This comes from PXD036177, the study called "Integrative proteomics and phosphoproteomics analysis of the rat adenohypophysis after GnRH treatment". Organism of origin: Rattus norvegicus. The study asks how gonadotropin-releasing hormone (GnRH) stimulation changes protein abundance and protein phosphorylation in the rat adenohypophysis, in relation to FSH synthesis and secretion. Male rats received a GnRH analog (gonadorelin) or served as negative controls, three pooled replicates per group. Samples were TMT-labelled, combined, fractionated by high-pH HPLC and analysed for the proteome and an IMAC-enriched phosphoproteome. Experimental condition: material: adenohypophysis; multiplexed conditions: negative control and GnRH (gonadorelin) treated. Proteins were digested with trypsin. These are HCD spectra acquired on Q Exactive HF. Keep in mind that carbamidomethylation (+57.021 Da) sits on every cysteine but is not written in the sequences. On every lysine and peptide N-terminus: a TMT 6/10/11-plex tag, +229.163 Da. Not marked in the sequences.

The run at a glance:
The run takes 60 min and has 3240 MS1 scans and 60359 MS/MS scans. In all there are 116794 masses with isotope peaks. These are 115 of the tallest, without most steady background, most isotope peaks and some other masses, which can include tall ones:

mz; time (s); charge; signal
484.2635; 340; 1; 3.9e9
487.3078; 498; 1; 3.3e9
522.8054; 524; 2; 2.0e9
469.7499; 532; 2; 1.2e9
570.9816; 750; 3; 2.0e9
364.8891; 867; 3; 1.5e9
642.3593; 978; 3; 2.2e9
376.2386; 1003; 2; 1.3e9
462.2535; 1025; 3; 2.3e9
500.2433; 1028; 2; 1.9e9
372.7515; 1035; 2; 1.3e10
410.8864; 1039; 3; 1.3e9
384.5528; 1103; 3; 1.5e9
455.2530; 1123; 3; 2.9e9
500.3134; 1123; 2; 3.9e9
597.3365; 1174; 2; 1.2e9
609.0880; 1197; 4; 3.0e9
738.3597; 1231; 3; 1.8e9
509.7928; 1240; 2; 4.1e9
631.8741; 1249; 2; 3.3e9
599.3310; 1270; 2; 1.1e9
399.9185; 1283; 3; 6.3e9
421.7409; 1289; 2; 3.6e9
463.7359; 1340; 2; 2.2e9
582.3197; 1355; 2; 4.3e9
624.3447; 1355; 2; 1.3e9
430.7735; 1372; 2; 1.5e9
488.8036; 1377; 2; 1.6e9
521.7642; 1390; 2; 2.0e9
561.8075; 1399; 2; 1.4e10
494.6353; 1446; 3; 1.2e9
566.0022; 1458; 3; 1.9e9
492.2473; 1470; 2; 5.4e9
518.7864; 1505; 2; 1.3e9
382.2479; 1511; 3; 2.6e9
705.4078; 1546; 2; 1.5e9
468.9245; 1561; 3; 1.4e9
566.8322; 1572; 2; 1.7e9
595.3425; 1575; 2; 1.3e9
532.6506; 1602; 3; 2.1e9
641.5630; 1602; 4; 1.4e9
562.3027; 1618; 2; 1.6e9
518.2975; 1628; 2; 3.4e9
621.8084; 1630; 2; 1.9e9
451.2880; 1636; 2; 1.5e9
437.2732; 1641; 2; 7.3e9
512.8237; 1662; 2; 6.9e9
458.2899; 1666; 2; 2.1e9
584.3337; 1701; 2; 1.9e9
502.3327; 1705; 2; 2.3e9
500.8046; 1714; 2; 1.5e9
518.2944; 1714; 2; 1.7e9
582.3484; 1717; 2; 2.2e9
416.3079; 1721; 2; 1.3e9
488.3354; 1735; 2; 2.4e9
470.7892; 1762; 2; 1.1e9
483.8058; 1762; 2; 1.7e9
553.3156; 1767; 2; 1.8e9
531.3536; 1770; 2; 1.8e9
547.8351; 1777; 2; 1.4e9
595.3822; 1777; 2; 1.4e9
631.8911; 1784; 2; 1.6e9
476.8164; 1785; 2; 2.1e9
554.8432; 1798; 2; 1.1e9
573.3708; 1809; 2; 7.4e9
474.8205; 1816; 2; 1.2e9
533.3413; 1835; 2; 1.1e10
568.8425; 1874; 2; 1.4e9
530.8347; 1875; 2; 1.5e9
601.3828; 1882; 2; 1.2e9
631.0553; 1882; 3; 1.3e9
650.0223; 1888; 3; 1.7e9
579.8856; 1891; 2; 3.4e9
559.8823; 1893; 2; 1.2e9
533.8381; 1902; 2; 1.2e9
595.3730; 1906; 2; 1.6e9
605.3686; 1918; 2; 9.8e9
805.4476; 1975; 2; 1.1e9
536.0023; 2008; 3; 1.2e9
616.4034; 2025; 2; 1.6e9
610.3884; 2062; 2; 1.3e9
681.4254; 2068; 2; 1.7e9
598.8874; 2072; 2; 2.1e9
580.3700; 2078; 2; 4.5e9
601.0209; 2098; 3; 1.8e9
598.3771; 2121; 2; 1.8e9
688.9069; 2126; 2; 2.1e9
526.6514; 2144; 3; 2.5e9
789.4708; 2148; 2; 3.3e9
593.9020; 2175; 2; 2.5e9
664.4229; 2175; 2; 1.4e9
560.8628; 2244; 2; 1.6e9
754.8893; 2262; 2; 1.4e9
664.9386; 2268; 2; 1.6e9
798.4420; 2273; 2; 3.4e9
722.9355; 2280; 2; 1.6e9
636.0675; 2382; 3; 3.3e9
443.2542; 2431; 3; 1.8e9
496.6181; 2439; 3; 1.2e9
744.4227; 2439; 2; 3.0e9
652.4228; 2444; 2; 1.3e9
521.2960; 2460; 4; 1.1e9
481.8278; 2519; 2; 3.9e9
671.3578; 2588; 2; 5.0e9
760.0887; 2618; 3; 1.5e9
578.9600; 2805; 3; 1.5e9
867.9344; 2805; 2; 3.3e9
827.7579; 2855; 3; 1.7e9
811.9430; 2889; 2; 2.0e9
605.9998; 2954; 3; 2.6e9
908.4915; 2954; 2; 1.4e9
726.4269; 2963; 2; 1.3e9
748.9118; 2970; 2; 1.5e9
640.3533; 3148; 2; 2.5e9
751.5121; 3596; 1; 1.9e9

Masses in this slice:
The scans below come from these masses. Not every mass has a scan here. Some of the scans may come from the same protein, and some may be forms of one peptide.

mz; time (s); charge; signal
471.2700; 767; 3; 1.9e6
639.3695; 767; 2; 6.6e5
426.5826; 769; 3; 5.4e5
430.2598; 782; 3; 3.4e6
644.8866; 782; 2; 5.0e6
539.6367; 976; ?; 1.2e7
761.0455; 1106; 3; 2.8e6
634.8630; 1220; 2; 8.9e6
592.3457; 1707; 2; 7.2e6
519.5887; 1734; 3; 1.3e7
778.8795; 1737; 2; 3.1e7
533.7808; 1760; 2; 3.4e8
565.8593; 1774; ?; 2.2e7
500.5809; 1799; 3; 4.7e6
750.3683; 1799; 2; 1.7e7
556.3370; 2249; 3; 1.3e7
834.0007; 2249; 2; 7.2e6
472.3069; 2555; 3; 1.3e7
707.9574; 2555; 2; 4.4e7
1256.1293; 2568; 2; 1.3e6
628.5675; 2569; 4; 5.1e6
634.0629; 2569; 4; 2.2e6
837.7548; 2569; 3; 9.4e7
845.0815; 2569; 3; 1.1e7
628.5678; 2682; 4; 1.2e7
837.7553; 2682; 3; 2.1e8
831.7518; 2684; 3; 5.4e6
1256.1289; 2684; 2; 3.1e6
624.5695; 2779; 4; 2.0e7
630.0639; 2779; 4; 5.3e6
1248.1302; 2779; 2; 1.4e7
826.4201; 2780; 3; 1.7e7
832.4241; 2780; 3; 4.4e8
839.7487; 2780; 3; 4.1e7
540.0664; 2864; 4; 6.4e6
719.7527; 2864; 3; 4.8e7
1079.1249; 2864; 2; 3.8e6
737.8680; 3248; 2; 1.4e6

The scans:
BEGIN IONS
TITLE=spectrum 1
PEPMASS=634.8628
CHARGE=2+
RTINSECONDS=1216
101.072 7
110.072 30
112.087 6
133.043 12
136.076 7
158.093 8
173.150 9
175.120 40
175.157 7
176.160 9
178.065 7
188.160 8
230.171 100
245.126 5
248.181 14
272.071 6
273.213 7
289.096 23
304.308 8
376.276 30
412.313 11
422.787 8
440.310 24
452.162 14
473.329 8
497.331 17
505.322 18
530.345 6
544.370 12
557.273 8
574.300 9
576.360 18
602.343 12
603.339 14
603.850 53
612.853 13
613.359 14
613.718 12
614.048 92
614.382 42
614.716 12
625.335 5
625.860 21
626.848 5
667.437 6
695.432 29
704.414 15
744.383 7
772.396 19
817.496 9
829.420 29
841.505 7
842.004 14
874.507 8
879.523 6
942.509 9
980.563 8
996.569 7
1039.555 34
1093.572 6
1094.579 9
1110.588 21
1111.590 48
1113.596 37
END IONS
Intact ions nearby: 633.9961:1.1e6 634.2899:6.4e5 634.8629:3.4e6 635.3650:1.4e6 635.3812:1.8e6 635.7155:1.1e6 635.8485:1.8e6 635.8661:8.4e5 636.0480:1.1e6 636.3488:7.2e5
First choice: PLGPTPSQSR
Probability correct: 0.99
Peak annotations:
- cleaved tag, 230.171
- y1+, 175.120
- b5+, 695.432
- y8+, 829.420
- b2+, 440.310
- parent-H2O++, 625.860
- y7+, 772.396
- b3+, 497.331
- a2+, 412.313
- y5+, 574.300
- y9+, 942.509
- y1-NH3+, 158.093
- y5-NH3+, 557.273
- imm. Q, 101.072
- imm. R-NH3, 112.087
- a5+, 667.437
- b7+, 879.523
- y2-NH3+, 245.126

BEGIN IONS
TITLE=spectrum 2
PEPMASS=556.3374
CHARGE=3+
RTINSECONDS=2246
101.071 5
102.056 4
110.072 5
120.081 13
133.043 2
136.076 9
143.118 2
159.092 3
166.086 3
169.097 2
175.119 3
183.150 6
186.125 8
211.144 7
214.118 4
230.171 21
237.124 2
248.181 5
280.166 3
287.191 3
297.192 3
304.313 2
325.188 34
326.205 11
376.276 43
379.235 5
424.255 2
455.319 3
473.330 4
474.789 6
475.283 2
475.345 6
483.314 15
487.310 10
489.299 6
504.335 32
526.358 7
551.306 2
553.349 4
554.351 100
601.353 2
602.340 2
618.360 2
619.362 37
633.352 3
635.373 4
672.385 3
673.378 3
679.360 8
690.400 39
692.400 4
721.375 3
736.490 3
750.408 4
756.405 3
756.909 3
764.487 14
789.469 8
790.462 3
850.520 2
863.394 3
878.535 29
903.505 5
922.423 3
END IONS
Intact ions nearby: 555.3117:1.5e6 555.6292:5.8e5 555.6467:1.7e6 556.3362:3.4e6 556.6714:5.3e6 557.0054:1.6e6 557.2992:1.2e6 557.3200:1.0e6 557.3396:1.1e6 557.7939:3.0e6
First choice: GPVAPLNVADQK
Probability correct: 0.99
Peak annotations:
- b4+, 554.351
- y1+, 376.276
- y4+, 690.400
- y3+, 619.362
- internal PLN, 325.188
- y2+, 504.335
- b7+, 878.535
- cleaved tag, 230.171
- b3+, 483.314
- b6+, 764.487
- y2-NH3+, 487.310
- internal NV-CO, 186.125
- y5+, 789.469
- internal PL, 211.144
- a4+, 526.358
- internal PL-CO, 183.150
- y6+, 903.505
- imm. Q, 101.071
- internal NV, 214.118
- a6+, 736.490
- a3+, 455.319
- y4-H2O+, 672.385
- y4-NH3+, 673.378
- b1+, 287.191
- y3-H2O+, 601.353
- y3-NH3+, 602.340
- internal AP, 169.097
- internal PLNV, 424.255

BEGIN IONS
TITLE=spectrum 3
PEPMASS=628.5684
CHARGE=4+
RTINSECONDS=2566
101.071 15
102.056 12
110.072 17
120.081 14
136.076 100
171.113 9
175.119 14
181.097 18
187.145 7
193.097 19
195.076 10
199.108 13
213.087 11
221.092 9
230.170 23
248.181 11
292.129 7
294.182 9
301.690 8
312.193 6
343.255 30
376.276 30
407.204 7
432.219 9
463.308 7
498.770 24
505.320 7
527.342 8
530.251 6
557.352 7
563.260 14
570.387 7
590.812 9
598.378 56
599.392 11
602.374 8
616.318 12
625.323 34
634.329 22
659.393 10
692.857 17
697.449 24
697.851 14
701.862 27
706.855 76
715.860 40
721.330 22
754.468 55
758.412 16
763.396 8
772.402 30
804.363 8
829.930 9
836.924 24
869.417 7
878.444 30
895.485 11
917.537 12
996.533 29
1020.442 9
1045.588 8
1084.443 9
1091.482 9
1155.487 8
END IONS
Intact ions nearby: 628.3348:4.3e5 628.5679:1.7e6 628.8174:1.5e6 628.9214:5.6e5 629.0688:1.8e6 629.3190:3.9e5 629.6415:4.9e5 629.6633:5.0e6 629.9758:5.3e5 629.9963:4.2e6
First choice: IPSAVGYQPTLATDM(ox)GTMQER
Probability correct: 0.99
Peak annotations:
- imm. Y, 136.076
- b4+, 598.378
- b6+, 754.468
- b1+, 343.255
- b5+, 697.449
- cleaved tag, 230.170
- y6+, 721.330
- imm. Q, 101.071
- y4+, 563.260
- y1+, 175.119
- imm. E, 102.056
- b7+, 917.537
- y3+, 432.219
- y10-CH4SO+, 1091.482
- y9+, 1084.443
- internal PTL-H2O, 294.182
- y9-CH4SO+, 1020.442
- y10+, 1155.487
- b3+, 527.342
- y7-CH4SO+, 804.363
- b8+, 1045.588
- internal PTL, 312.193

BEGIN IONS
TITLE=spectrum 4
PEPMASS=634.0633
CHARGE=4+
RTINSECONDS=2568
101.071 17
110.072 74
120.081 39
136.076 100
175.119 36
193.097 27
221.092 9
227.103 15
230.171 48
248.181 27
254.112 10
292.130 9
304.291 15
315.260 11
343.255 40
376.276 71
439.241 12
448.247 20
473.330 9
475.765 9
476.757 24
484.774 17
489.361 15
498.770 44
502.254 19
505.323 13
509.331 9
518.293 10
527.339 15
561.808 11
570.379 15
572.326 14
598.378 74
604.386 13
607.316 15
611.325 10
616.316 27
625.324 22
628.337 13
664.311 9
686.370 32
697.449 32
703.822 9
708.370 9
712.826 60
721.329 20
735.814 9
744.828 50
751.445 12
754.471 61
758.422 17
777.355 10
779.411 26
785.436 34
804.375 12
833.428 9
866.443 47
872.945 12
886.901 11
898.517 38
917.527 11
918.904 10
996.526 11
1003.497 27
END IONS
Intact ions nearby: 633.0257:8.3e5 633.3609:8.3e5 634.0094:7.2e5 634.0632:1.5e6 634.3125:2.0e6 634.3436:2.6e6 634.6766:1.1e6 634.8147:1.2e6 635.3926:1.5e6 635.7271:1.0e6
Compared with scan 3, this peptide measures about 21.98 Da heavier. Recurring here: scan 3's b1+, b3+, b4+, b5+, b6+, b7+, y1+ and y6+.
First choice: IPSAVGYQPTLATDM(ox)GTMQER + a sodium ion in place of a proton (+21.982 Da) (site open)
Probability correct: 0.85
Other possibilities: IPSAVGYQP(ox)TLATDMGTMQER + a sodium ion in place of a proton (+21.982 Da) (site open) 0.05
Peak annotations, taking the likeliest candidate:
- imm. Y, 136.076
- b4+, 598.378
- b6+, 754.471
- y13-CH4SO++, 712.826
- y13++, 744.828
- cleaved tag, 230.171
- b1+, 343.255
- y1+, 175.119
- b5+, 697.449
- y6+, 721.329
- imm. Q, 101.071
- b3+, 527.339
- a4+, 570.379
- y7-CH4SO+, 804.375
- a1+, 315.260
- y16-CH4SO++, 886.901
- b7+, 917.527
- y16++, 918.904
- b3-H2O+, 509.331
- y13-H2O++, 735.814
- y5+, 664.311

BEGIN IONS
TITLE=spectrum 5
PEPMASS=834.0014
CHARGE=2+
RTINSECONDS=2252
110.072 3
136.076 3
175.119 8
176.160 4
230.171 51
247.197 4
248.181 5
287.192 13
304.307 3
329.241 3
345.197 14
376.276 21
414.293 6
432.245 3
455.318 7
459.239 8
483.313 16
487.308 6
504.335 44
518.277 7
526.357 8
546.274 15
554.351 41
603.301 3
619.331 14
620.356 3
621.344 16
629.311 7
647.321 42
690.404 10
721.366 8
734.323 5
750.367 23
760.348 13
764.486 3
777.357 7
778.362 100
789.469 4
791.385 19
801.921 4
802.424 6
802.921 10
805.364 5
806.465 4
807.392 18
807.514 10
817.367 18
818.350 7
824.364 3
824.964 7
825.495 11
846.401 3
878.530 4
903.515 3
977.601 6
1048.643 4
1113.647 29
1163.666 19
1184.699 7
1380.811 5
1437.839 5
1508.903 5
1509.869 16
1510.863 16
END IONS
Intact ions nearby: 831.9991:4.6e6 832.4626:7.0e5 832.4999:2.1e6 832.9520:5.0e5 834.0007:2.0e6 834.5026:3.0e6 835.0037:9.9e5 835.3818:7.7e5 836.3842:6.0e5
Same neutral mass as scan 2, at another charge and at about the same time. The peaks in common include that scan's b4+, b6+, b7+, y1+, y2+, y4+, y5+ and y6+.
First choice: GPVAPLNVADQK
Probability correct: 0.99
Peak annotations:
- cleaved tag, 230.171
- y2+, 504.335
- b4+, 554.351
- y8+, 1113.647
- y1+, 376.276
- b10+, 1163.666
- b3+, 483.313
- b1+, 287.192
- parent-NH3++, 825.495
- y4+, 690.404
- a4+, 526.357
- a3+, 455.318
- y9+, 1184.699
- y2-NH3+, 487.308
- b8+, 977.601
- y11+, 1380.811
- b7+, 878.530
- y5+, 789.469
- b9+, 1048.643
- y6+, 903.515
- b6+, 764.486

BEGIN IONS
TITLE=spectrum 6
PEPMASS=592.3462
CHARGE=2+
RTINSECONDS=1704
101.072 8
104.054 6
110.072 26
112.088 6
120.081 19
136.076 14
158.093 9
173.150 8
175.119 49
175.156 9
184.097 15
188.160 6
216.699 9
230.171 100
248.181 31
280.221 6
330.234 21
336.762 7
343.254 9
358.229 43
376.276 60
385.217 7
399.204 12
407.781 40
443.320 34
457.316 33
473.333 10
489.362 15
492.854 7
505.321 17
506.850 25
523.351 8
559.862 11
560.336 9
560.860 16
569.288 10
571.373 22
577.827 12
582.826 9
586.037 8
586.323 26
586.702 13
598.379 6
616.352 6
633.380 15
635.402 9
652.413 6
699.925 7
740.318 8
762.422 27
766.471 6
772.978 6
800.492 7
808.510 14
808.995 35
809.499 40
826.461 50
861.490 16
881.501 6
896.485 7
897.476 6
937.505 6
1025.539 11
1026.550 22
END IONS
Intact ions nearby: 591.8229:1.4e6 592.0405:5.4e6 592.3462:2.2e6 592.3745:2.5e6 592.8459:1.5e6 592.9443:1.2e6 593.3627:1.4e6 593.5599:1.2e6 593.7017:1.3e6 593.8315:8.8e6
First choice: QPMPVNIR
Probability correct: 0.90
Peak annotations:
- cleaved tag, 230.171
- y7+, 826.461
- y1+, 175.119
- b1+, 358.229
- b3+, 586.323
- a1+, 330.234
- y1-NH3+, 158.093
- imm. Q, 101.072
- y3-NH3+, 385.217
- b6+, 896.485
- imm. M, 104.054
- imm. R-NH3, 112.088

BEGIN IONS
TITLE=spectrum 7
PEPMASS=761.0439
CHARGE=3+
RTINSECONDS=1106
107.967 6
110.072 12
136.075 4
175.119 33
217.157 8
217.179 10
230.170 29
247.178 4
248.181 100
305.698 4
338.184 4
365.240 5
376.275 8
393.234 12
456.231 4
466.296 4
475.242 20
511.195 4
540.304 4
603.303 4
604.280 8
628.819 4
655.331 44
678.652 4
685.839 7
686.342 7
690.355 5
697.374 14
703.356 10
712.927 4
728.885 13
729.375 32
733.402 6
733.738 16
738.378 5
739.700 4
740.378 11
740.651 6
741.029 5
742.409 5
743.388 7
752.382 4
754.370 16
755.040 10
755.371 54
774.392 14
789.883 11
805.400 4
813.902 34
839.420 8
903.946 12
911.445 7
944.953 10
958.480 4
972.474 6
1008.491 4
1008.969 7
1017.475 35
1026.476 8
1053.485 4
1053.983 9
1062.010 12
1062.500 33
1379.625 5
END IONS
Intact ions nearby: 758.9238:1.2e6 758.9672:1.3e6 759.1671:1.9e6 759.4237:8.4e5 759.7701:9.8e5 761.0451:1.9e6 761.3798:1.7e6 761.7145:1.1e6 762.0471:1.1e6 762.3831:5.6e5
First choice: TFGHNTMDAVPRIDHYR + a sodium ion in place of a proton (+21.982 Da) (site open)
Probability correct: 0.40
Peak annotations:
- parent-NH3+++, 755.371
- y1+, 175.119
- cleaved tag, 230.170
- y3+, 475.242
- b14++, 903.946
- imm. H, 110.072
- b12++, 789.883
- y5+, 703.356
- parent-H2O+++, 755.040
- b15++, 972.474
- y2+, 338.184
- imm. Y, 136.075

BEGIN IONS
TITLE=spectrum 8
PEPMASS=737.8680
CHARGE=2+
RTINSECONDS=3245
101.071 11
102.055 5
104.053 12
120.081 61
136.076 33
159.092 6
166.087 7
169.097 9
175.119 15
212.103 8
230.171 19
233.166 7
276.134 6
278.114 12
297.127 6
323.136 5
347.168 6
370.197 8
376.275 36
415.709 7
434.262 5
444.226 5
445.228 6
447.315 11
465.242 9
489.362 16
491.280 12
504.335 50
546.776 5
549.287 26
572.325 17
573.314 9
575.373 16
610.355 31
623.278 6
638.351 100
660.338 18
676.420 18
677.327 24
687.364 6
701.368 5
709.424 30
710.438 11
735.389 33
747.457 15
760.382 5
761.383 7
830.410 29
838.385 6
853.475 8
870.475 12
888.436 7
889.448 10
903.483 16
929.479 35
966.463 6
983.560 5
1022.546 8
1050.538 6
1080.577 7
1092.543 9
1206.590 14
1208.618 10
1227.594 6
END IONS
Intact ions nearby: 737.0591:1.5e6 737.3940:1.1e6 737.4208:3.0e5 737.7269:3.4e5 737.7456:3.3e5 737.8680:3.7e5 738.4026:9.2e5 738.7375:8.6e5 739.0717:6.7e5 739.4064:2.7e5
First choice: DNIYPAFQMF
Probability correct: 0.80
Peak annotations:
- imm. F, 120.081
- b4+, 735.389
- imm. Y, 136.076
- cleaved tag, 230.171
- b3+, 572.325
- b6+, 903.483
- imm. M, 104.053
- imm. Q, 101.071
- y1+, 166.087
- b7+, 1050.538
- y2+, 297.127

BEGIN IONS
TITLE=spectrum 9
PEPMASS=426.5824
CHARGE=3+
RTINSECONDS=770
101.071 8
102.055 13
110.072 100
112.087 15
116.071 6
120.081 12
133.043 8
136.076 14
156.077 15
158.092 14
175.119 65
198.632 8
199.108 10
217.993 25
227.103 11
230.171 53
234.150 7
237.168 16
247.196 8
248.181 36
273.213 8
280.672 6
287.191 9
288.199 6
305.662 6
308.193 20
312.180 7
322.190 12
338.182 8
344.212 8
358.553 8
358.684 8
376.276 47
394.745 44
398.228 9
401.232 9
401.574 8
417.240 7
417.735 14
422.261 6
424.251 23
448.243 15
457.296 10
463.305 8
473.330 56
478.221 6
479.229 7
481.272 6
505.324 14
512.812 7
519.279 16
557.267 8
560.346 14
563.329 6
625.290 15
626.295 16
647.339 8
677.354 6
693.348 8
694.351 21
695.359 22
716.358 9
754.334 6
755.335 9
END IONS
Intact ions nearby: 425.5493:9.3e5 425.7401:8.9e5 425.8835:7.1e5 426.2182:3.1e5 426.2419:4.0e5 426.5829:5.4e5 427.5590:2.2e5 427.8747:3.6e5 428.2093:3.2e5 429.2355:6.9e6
First choice: M(ox)AAQSAPK
Probability correct: 0.98
Peak annotations:
- y2+, 473.330
- cleaved tag, 230.171
- y1+, 376.276
- y2++, 237.168
- b3+, 519.279
- b2+, 448.243
- b5-H2O+, 716.358
- imm. Q, 101.071
- b4+, 647.339

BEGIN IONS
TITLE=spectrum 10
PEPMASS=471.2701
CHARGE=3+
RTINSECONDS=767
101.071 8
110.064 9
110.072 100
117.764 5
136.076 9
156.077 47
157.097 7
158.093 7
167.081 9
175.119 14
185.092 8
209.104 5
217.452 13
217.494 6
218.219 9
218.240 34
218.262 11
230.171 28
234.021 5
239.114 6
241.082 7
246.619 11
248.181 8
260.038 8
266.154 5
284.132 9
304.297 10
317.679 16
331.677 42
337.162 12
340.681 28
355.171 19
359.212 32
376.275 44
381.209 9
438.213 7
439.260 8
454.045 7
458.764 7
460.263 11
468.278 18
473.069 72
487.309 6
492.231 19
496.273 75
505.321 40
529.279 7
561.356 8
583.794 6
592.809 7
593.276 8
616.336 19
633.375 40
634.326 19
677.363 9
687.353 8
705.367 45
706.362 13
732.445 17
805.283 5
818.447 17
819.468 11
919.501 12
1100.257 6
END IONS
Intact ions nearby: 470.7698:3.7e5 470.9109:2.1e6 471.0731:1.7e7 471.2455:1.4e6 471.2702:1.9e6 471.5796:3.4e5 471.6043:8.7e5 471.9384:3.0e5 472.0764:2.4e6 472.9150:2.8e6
First choice: EHPSVQEK
Probability correct: 0.99
Peak annotations:
- imm. H, 110.072
- b2+, 496.273
- y1+, 376.275
- b4-H2O++, 331.677
- y2+, 505.321
- y3+, 633.375
- b1+, 359.212
- cleaved tag, 230.171
- b4++, 340.681
- a2+, 468.278
- y4+, 732.445
- y5+, 819.468
- internal PS-H2O, 167.081
- b5-H2O++, 381.209
- internal PS, 185.092
- imm. Q, 101.071
- internal PS-CO, 157.097
- y6++, 458.764
- y2-H2O+, 487.309

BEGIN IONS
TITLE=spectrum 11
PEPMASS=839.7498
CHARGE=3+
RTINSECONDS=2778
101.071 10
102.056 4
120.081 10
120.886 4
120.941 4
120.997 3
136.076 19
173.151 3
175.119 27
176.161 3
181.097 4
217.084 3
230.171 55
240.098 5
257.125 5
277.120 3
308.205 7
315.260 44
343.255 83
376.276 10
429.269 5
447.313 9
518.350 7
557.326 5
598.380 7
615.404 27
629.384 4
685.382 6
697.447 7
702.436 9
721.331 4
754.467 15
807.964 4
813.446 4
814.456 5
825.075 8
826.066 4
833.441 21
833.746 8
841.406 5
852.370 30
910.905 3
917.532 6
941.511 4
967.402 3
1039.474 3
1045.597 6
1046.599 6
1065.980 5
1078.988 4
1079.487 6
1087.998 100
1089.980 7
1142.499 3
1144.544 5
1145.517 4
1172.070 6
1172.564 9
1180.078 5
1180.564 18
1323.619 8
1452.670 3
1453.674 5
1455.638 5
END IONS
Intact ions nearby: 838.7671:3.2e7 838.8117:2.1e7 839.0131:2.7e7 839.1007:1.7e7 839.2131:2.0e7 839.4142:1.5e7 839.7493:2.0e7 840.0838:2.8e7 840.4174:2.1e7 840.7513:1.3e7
Relative to scan 4, the neutral mass is about 16.00 Da lighter. Shared peaks include that scan's b1+, b4+, b5+, b6+, b7+, y1+ and y6+. Moved by the same mass, divided by the ion's charge: scan 4's y16++ to 910.905.
First choice: IPSAVGYQPTLATDMGTMQER with a sodium ion in place of a proton (+21.982 Da) (unlocalised)
Probability correct: 0.90
Peak annotations:
- y20++, 1087.998
- b1+, 343.255
- cleaved tag, 230.171
- a1+, 315.260
- y7+, 852.370
- y1+, 175.119
- imm. Y, 136.076
- b6+, 754.467
- imm. Q, 101.071
- parent-H2O+++, 833.746
- b5+, 697.447
- b4+, 598.380
- b8+ isotope, 1046.599
- b7+, 917.532
- y20-NH3++, 1079.487
- b8+, 1045.597
- y13-NH3+, 1455.638
- y20-H2O++, 1078.988
- y6+, 721.331
- imm. E, 102.056
- y19++, 1039.474
- y16++, 910.905

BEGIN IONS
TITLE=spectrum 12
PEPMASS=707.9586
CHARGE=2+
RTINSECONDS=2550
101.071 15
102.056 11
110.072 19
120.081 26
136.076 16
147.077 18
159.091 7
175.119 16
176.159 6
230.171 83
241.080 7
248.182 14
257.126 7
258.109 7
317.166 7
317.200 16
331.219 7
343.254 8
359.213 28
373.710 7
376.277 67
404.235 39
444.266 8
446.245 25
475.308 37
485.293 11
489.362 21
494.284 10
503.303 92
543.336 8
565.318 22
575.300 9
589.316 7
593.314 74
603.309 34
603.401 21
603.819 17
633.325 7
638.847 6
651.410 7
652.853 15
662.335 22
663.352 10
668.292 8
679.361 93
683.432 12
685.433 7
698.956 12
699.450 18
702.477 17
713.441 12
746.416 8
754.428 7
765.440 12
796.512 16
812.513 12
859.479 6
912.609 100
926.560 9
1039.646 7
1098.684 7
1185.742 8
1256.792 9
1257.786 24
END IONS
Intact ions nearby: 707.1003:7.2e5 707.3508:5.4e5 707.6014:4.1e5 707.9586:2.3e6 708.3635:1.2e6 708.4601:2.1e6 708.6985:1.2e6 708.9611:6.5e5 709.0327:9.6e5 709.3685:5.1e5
First choice: SSVPIVNLK
Probability correct: 0.99
Peak annotations:
- y6+, 912.609
- b3+, 503.303
- cleaved tag, 230.171
- y1+, 376.277
- b2+, 404.235
- a3+, 475.308
- y3+, 603.401
- y2+, 489.362
- parent-NH3++, 699.450
- y4+, 702.477
- b1+, 317.200
- parent-H2O++, 698.956
- b6+, 812.513
- b5+, 713.441
- b3-H2O+, 485.293
- b7+, 926.560
- b8+, 1039.646

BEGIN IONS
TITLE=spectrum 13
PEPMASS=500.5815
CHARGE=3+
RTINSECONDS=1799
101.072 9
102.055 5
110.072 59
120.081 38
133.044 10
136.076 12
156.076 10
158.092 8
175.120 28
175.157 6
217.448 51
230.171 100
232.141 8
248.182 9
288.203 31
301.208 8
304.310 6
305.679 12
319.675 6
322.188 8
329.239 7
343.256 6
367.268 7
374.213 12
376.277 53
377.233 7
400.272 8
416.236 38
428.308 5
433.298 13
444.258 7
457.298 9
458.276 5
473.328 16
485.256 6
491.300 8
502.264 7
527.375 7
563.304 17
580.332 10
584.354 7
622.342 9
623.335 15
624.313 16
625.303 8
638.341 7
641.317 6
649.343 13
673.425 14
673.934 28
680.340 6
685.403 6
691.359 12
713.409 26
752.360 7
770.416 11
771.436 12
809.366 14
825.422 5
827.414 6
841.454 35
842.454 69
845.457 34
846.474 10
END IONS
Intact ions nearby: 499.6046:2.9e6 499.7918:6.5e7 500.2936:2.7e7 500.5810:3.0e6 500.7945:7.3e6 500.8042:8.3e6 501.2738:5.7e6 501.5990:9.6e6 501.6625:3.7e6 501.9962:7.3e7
First choice: ADFQCFQQAR
Probability correct: 0.99
Peak annotations:
- cleaved tag, 230.171
- imm. F, 120.081
- b2+, 416.236
- y1+, 175.120
- b3+, 563.304
- y6+, 809.366
- y5+, 649.343
- b4+, 691.359
- y3+, 374.213
- imm. C(cam), 133.044
- imm. Q, 101.072
- y1-NH3+, 158.092
- b1+, 301.208
- y4+, 502.264
- y4-NH3+, 485.256

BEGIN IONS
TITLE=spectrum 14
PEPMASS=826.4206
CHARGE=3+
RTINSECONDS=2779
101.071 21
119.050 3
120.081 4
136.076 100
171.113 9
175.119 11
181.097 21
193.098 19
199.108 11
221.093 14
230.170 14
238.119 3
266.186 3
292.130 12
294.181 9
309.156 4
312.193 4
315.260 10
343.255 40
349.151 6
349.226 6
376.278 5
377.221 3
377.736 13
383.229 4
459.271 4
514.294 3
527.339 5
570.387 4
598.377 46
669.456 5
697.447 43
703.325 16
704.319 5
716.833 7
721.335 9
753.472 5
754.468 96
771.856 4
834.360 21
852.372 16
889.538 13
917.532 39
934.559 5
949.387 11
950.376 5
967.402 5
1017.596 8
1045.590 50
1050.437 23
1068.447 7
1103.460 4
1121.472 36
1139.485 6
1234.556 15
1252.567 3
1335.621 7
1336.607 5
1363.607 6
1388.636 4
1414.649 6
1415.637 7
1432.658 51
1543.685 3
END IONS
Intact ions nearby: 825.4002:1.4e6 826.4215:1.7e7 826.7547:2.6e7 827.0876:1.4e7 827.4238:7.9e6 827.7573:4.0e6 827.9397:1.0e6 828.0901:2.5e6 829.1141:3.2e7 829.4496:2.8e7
First choice: not identified

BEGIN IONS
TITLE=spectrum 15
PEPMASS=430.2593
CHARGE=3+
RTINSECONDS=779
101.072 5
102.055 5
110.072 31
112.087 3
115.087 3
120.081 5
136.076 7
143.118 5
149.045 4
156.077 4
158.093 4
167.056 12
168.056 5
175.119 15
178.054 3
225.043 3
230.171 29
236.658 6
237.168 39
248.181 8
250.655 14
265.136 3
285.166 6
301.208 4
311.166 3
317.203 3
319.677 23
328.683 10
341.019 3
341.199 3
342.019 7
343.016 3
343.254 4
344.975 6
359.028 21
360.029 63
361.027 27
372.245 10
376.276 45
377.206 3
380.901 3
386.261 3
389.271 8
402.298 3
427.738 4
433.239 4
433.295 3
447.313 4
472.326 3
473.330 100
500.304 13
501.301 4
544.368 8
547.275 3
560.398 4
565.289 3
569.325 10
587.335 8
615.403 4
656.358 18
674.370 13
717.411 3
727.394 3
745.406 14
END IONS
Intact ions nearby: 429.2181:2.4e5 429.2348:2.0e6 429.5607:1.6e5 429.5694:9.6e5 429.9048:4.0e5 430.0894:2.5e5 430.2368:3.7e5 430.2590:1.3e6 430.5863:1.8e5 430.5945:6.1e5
First choice: AAQSSAAPK
Probability correct: 0.99
Peak annotations:
- y2+, 473.330
- y1+, 376.276
- y2++, 237.168
- cleaved tag, 230.171
- b5-H2O+, 656.358
- b6+, 745.406
- b5+, 674.370
- b3+, 500.304
- b2+, 372.245
- b4-H2O+, 569.325
- b4+, 587.335
- y3+, 544.368
- imm. Q, 101.072
- b1+, 301.208
- y4+, 615.403
- a6+, 717.411
- b6-H2O+, 727.394

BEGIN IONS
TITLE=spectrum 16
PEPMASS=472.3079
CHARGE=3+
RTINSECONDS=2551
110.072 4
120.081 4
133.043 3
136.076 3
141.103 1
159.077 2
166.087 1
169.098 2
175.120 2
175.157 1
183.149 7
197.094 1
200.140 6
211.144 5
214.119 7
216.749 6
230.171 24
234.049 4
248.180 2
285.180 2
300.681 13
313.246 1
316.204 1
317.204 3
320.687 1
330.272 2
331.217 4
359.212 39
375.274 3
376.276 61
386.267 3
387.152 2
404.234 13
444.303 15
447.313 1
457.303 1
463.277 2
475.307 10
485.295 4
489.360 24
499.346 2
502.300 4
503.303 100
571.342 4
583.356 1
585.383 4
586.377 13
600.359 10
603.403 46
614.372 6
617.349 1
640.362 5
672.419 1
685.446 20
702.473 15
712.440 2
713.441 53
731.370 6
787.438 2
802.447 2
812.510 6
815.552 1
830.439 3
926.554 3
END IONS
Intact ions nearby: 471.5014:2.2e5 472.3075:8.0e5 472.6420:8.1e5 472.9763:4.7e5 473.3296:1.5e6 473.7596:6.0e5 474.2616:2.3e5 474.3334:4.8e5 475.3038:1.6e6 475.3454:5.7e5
The same neutral mass as scan 12, at another charge and at about the same time. Recurring here: that scan's b3+, b5+, b6+, b7+, y1+, y2+, y3+ and y4+.
First choice: SSVPIVNLK
Probability correct: 0.99
Peak annotations:
- b3+, 503.303
- y1+, 376.276
- b5+, 713.441
- y3+, 603.403
- cleaved tag, 230.171
- y2+, 489.360
- y4-NH3+, 685.446
- y4+, 702.473
- y3-NH3+, 586.377
- b2+, 404.234
- a3+, 475.307
- b4+, 600.359
- internal PI-CO, 183.149
- internal VN, 214.119
- b6+, 812.510
- internal PI, 211.144
- b3-H2O+, 485.295
- b7+, 926.554
- b1+, 317.204
- y5+, 815.552

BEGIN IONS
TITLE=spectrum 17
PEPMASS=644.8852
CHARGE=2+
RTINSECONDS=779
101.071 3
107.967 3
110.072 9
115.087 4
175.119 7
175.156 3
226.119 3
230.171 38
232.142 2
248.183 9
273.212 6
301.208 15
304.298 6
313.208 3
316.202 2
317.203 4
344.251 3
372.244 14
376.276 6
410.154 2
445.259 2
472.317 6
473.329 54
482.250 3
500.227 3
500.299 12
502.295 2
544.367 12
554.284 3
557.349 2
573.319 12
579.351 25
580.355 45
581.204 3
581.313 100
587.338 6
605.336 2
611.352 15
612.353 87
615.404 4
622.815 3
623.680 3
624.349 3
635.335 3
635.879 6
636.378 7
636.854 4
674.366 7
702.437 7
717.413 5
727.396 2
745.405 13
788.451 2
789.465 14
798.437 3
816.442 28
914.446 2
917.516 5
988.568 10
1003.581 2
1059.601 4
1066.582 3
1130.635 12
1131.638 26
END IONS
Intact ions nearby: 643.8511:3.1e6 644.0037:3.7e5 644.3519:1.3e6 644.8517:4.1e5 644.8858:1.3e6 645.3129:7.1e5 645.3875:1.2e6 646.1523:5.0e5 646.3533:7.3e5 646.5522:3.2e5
The same neutral mass as scan 15, in a different charge state and at about the same time. Recurring here: that scan's b3+, b4+, b5+, b6+, y1+, y2+, y3+ and y4+.
First choice: AAQSSAAPK
Probability correct: 0.99
Peak annotations:
- y2+, 473.329
- cleaved tag, 230.171
- b7+, 816.442
- b1+, 301.208
- y6+, 789.465
- b2+, 372.244
- b6+, 745.405
- b3+, 500.299
- y3+, 544.367
- y8+, 988.568
- y5+, 702.437
- b5+, 674.366
- parent-NH3++, 636.378
- a1+, 273.212
- parent-H2O++, 635.879
- b4+, 587.338
- y1+, 376.276
- y7+, 917.516
- a6+, 717.413
- y4+, 615.404
- b7-H2O+, 798.437
- a2+, 344.251
- imm. Q, 101.071
- a7+, 788.451
- b6-H2O+, 727.396

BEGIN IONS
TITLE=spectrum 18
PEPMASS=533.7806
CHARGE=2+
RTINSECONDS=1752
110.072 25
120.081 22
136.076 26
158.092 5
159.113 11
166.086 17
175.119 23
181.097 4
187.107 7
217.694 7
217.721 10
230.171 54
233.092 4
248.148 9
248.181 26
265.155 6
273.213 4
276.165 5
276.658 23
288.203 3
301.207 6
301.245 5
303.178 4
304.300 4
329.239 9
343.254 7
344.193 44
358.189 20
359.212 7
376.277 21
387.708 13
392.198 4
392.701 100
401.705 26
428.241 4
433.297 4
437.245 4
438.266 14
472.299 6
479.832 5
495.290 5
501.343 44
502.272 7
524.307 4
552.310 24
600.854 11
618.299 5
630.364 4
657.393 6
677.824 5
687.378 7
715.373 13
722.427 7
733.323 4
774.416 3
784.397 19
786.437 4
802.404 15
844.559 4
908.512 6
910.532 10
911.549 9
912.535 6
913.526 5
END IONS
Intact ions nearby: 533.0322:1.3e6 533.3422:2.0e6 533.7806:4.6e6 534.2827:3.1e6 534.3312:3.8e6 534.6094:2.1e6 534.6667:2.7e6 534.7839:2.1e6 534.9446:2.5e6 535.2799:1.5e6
First choice: AHGGYSVF
Probability correct: 0.99
Peak annotations:
- b6-H2O++, 392.701
- cleaved tag, 230.171
- imm. Y, 136.076
- b6++, 401.705
- imm. H, 110.072
- b4+, 552.310
- b4++, 276.658
- imm. F, 120.081
- b5++, 358.189
- b6-H2O+, 784.397
- y1+, 166.086
- b6+, 802.404
- b2+, 438.266
- b5+, 715.373
- internal SV-CO, 159.113
- a5+, 687.378
- internal SV, 187.107
- y2+, 265.155
- b1+, 301.207
- b3+, 495.290
- a1+, 273.213

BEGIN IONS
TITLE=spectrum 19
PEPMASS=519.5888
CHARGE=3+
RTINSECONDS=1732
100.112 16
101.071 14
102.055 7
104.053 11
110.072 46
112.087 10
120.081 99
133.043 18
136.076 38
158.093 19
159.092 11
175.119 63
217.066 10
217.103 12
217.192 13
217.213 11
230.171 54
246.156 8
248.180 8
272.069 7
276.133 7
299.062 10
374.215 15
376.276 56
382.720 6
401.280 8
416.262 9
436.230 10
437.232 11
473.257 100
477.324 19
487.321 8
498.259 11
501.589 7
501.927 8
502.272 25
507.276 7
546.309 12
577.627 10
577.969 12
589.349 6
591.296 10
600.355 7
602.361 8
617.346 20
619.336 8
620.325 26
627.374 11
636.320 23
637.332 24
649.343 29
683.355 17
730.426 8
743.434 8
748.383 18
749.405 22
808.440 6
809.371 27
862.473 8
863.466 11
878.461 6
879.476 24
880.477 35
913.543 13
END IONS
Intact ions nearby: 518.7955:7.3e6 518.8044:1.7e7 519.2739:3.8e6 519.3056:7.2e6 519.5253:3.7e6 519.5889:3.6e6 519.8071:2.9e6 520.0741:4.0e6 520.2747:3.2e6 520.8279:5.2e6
Compared with scan 13, this peptide measures about 57.02 Da heavier. The peaks in common include scan 13's y1+, y3+, y4+, y5+ and y6+. Moved by the same mass: that scan's b2+ to 473.257 (b3+ here), b3+ to 620.325 (b4+ here), b4+ to 748.383 (b5+ here).
First choice: GADFQCFQQAR
Probability correct: 0.99
Peak annotations:
- b3+, 473.257
- imm. F, 120.081
- y1+, 175.119
- cleaved tag, 230.171
- y5+, 649.343
- y6+, 809.371
- b4+, 620.325
- y4+, 502.272
- y1-NH3+, 158.093
- imm. C(cam), 133.043
- b5+, 748.383
- y3+, 374.215
- imm. Q, 101.071
- imm. R-NH3, 112.087
- y2+, 246.156
Probably co-isolated: AGSTALYWACHGGHK (4+), giving y1+ 376.276, b4+ 546.309, b5+ 617.346, y4+ 627.374, b6+ 730.426

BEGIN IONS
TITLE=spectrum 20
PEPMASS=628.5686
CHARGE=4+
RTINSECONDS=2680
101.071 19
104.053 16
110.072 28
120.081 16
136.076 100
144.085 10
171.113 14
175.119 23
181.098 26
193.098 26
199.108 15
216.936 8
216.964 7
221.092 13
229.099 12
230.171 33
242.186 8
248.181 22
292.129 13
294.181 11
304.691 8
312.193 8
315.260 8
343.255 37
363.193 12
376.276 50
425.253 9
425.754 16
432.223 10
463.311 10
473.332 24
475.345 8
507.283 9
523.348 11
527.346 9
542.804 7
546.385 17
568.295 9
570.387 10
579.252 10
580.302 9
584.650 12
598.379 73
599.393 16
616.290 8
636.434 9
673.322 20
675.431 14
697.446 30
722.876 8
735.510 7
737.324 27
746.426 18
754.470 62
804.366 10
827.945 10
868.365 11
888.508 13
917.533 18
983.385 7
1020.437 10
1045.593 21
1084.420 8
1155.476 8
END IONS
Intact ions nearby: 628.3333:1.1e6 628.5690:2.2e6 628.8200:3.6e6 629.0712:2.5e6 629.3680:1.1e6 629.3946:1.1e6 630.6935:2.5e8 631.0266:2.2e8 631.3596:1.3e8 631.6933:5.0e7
Same precursor as scan 3, but 2 min later. A modification may sit on another residue here, which would move the fragments between the two sites. The peaks in common include scan 3's b4+, b5+, b6+, b7+, b8+, y1+, y3+ and y10+.
First choice: IPSAVGYQPTLATDMGTM(ox)QER
Probability correct: 0.99
Peak annotations:
- imm. Y, 136.076
- b4+, 598.379
- b6+, 754.470
- b1+, 343.255
- cleaved tag, 230.171
- b5+, 697.446
- y6+, 737.324
- internal GY-CO, 193.098
- internal PT-H2O, 181.098
- y1+, 175.119
- b8+, 1045.593
- imm. Q, 101.071
- b7+, 917.533
- imm. M, 104.053
- internal PT, 199.108
- internal AV, 171.113
- internal YQ, 292.129
- internal GY, 221.092
- y7+, 868.365
- internal PTL-H2O, 294.181
- y4+, 579.252
- y7-CH4SO+, 804.366
- y9-CH4SO+, 1020.437
- y3+, 432.223
- b3+, 527.346
- internal PTL, 312.193
- a1+, 315.260
- y10+, 1155.476
- y8+, 983.385

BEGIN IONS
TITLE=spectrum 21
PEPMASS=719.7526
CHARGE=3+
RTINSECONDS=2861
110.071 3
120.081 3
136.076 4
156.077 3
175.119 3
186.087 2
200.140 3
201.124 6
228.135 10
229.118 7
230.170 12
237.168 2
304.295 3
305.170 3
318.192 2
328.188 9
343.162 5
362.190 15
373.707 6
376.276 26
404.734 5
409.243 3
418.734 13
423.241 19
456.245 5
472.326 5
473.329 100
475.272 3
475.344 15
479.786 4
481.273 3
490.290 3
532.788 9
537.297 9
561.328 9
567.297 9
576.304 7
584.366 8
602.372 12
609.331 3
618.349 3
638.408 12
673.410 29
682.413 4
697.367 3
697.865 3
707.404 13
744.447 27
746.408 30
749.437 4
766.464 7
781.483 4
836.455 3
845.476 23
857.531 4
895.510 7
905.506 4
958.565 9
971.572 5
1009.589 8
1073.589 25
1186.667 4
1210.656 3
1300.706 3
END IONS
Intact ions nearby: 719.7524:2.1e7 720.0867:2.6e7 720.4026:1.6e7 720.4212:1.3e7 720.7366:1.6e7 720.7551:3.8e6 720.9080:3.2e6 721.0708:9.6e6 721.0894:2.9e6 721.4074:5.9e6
First choice: M(ox)IAGQVLDINLAAEPK
Probability correct: 0.99
Peak annotations:
- y2+, 473.329
- b5+, 746.408
- y4+, 673.410
- y5+, 744.447
- y1+, 376.276
- b8+, 1073.589
- b6+, 845.476
- y3+, 602.372
- cleaved tag, 230.170
- internal QV, 228.135
- internal VLD, 328.188
- b7+, 958.565
- b3+, 561.328
- y3-H2O+, 584.366
- b8-CH4SO+, 1009.589
- internal LD, 229.118
- internal LD-CO, 201.124
- internal QVLD, 456.245
- internal DIN, 343.162
- y7+, 971.572
- b6-CH4SO+, 781.483
- b9+, 1186.667
- b5-CH4SO+, 682.413
- y6+, 857.531
- b2+, 490.290
- b10+, 1300.706
- internal QV-CO, 200.140
- b4+, 618.349
- internal GQ, 186.087
- y2++, 237.168
Probably co-isolated: NHQNLLDSLEQYVK (3+), giving y2+ 475.344, b2+ 481.273, b3+ 609.331, y3+ 638.408, y4+ 766.464, b5+ 836.455, y5+ 895.510, y8+ 1210.656

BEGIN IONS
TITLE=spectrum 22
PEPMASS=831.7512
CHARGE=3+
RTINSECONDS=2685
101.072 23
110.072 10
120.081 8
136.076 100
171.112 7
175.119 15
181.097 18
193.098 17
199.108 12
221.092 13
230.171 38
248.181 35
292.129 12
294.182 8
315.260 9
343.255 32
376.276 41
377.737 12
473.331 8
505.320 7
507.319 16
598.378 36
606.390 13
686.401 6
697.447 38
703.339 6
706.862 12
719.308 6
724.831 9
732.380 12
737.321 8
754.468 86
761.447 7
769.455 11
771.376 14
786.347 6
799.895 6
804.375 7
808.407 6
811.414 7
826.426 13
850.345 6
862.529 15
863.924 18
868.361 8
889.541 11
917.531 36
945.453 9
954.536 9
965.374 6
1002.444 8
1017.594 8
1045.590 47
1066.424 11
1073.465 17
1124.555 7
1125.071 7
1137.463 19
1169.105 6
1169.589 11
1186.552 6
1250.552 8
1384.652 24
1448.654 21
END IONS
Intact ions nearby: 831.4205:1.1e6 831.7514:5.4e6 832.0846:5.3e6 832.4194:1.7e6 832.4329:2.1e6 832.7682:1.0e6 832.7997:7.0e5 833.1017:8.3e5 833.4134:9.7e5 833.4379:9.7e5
First choice: unidentified

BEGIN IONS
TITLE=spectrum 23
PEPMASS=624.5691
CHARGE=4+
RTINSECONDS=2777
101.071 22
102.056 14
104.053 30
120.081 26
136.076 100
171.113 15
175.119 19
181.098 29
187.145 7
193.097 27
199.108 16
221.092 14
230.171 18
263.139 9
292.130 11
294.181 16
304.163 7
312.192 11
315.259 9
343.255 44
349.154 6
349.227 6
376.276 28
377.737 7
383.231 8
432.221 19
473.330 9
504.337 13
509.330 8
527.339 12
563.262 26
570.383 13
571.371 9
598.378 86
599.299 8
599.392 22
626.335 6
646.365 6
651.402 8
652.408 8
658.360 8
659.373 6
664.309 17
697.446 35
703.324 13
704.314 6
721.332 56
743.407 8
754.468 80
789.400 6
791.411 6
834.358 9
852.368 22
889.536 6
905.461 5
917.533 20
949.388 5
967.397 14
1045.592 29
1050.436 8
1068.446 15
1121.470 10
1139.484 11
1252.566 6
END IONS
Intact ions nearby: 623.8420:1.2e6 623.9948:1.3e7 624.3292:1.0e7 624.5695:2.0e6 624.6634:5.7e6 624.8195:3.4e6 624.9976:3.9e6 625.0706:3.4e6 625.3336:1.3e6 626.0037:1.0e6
Compared with scan 3, the neutral mass is about 16.00 Da lighter. Shared peaks include scan 3's b5+, b6+, b7+, b8+, y1+, y3+, y4+ and y6+. Shifted by that mass: scan 3's y9+ to 1068.446, y10+ to 1139.484.
First choice: IPSAVGYQPTLATDMGTMQER
Probability correct: 0.99
Peak annotations:
- imm. Y, 136.076
- b4+, 598.378
- b6+, 754.468
- y6+, 721.332
- b1+, 343.255
- b5+, 697.446
- imm. M, 104.053
- b8+, 1045.592
- internal PT-H2O, 181.098
- internal GY-CO, 193.097
- y4+, 563.262
- imm. Q, 101.071
- y7+, 852.368
- b7+, 917.533
- y1+, 175.119
- y3+, 432.221
- cleaved tag, 230.171
- y5+, 664.309
- internal PT, 199.108
- internal PTL-H2O, 294.181
- internal AV, 171.113
- y9+, 1068.446
- internal GY, 221.092
- y8+, 967.397
- imm. E, 102.056
- y6-H2O+, 703.324
- a4+, 570.383
- b3+, 527.339
- internal YQ, 292.130
- y10+, 1139.484
- internal PTL, 312.192
- y10-H2O+, 1121.470
- a1+, 315.259
- y7-H2O+, 834.358
- y9-H2O+, 1050.436
- internal PTLA, 383.231
- b3-H2O+, 509.330
- y2+, 304.163
- internal GYQ, 349.154
- a7+, 889.536
- y11+, 1252.566
- y8-H2O+, 949.388

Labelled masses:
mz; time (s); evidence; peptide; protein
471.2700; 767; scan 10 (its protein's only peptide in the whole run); EHPSVQEK; Mapk8ip3 (rests on one peptide)
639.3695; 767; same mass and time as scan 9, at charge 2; M(ox)AAQSAPK; Chtopl1
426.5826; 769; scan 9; M(ox)AAQSAPK; Chtopl1
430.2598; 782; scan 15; AAQSSAAPK; Atp5f1b
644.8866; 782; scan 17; AAQSSAAPK; Atp5f1b
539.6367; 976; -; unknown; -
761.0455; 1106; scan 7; TFGHNTMDAVPRIDHYR + a sodium ion in place of a proton (+21.982 Da) (site open) (only a guess); Slc12a2, if the peptide is right
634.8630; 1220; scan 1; PLGPTPSQSR; Slc12a2
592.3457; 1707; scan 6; QPMPVNIR; Chtopl1
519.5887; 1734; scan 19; GADFQCFQQAR; Col18a1
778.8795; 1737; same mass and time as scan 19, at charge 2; GADFQCFQQAR; Col18a1
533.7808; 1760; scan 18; AHGGYSVF; Atp5f1b
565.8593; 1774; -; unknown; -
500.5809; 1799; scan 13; ADFQCFQQAR; Col18a1
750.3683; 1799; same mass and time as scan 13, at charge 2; ADFQCFQQAR; Col18a1
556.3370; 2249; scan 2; GPVAPLNVADQK; Slc12a2
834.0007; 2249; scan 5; GPVAPLNVADQK; Slc12a2
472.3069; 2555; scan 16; SSVPIVNLK; Col18a1
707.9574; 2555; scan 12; SSVPIVNLK; Col18a1
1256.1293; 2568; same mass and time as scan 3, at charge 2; IPSAVGYQPTLATDM(ox)GTMQER; Atp5f1b
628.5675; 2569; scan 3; IPSAVGYQPTLATDM(ox)GTMQER; Atp5f1b
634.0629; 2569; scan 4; IPSAVGYQPTLATDM(ox)GTMQER, carrying a sodium ion in place of a proton (+21.982 Da) at an undetermined site (site uncertain); Atp5f1b
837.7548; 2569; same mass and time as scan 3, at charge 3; IPSAVGYQPTLATDM(ox)GTMQER; Atp5f1b
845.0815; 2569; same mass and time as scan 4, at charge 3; IPSAVGYQPTLATDM(ox)GTMQER, carrying a sodium ion in place of a proton (+21.982 Da) at an undetermined site (site uncertain); Atp5f1b
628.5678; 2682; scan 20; IPSAVGYQPTLATDMGTM(ox)QER; Atp5f1b
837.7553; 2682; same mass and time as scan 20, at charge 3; IPSAVGYQPTLATDMGTM(ox)QER; Atp5f1b
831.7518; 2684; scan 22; unknown; -
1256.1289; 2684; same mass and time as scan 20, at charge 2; IPSAVGYQPTLATDMGTM(ox)QER; Atp5f1b
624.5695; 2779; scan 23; IPSAVGYQPTLATDMGTMQER; Atp5f1b
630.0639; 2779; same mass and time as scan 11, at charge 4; IPSAVGYQPTLATDMGTMQER and a sodium ion in place of a proton (+21.982 Da), position not fixed by the fragments; Atp5f1b
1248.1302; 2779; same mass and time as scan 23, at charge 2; IPSAVGYQPTLATDMGTMQER; Atp5f1b
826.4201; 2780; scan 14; unknown; -
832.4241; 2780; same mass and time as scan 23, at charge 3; IPSAVGYQPTLATDMGTMQER; Atp5f1b
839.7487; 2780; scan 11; IPSAVGYQPTLATDMGTMQER with a sodium ion in place of a proton (+21.982 Da); the site is not settled; Atp5f1b
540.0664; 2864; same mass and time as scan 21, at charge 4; M(ox)IAGQVLDINLAAEPK; Hnrnpc
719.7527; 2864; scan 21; M(ox)IAGQVLDINLAAEPK; Hnrnpc
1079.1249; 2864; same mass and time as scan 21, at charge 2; M(ox)IAGQVLDINLAAEPK; Hnrnpc
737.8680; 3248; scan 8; DNIYPAFQMF (uncertain); Slc12a2, if the peptide is right

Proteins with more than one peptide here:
- Scans 1, 2 and 5: 2 peptides of Solute carrier family 12 member 2 (Slc12a2, E9PTX9). These scans cover residues 67-76 and 987-998 of its 1203 residues. Scans 7 and 8 may belong here too.
- Scans 3, 4, 11, 15, 17, 18, 20 and 23: 3 peptides of ATP synthase F(1) complex catalytic subunit beta, mitochondrial (Atp5f1b, P10719). These scans cover residues 47-55, 226-233 and 325-345 of its 529 residues.
- Scans 6 and 9: 2 peptides of Chromatin target of PRMT1-like 1 (Chtopl1, M0RDD7). These scans cover residues 1-8 and 31-38 of its 203 residues.
- Scans 12, 13, 16 and 19: 3 peptides of Collagen alpha-1(XVIII) chain (Col18a1, A0A8I6GLR1). These scans cover residues 1629-1639 and 1668-1676 of its 1785 residues.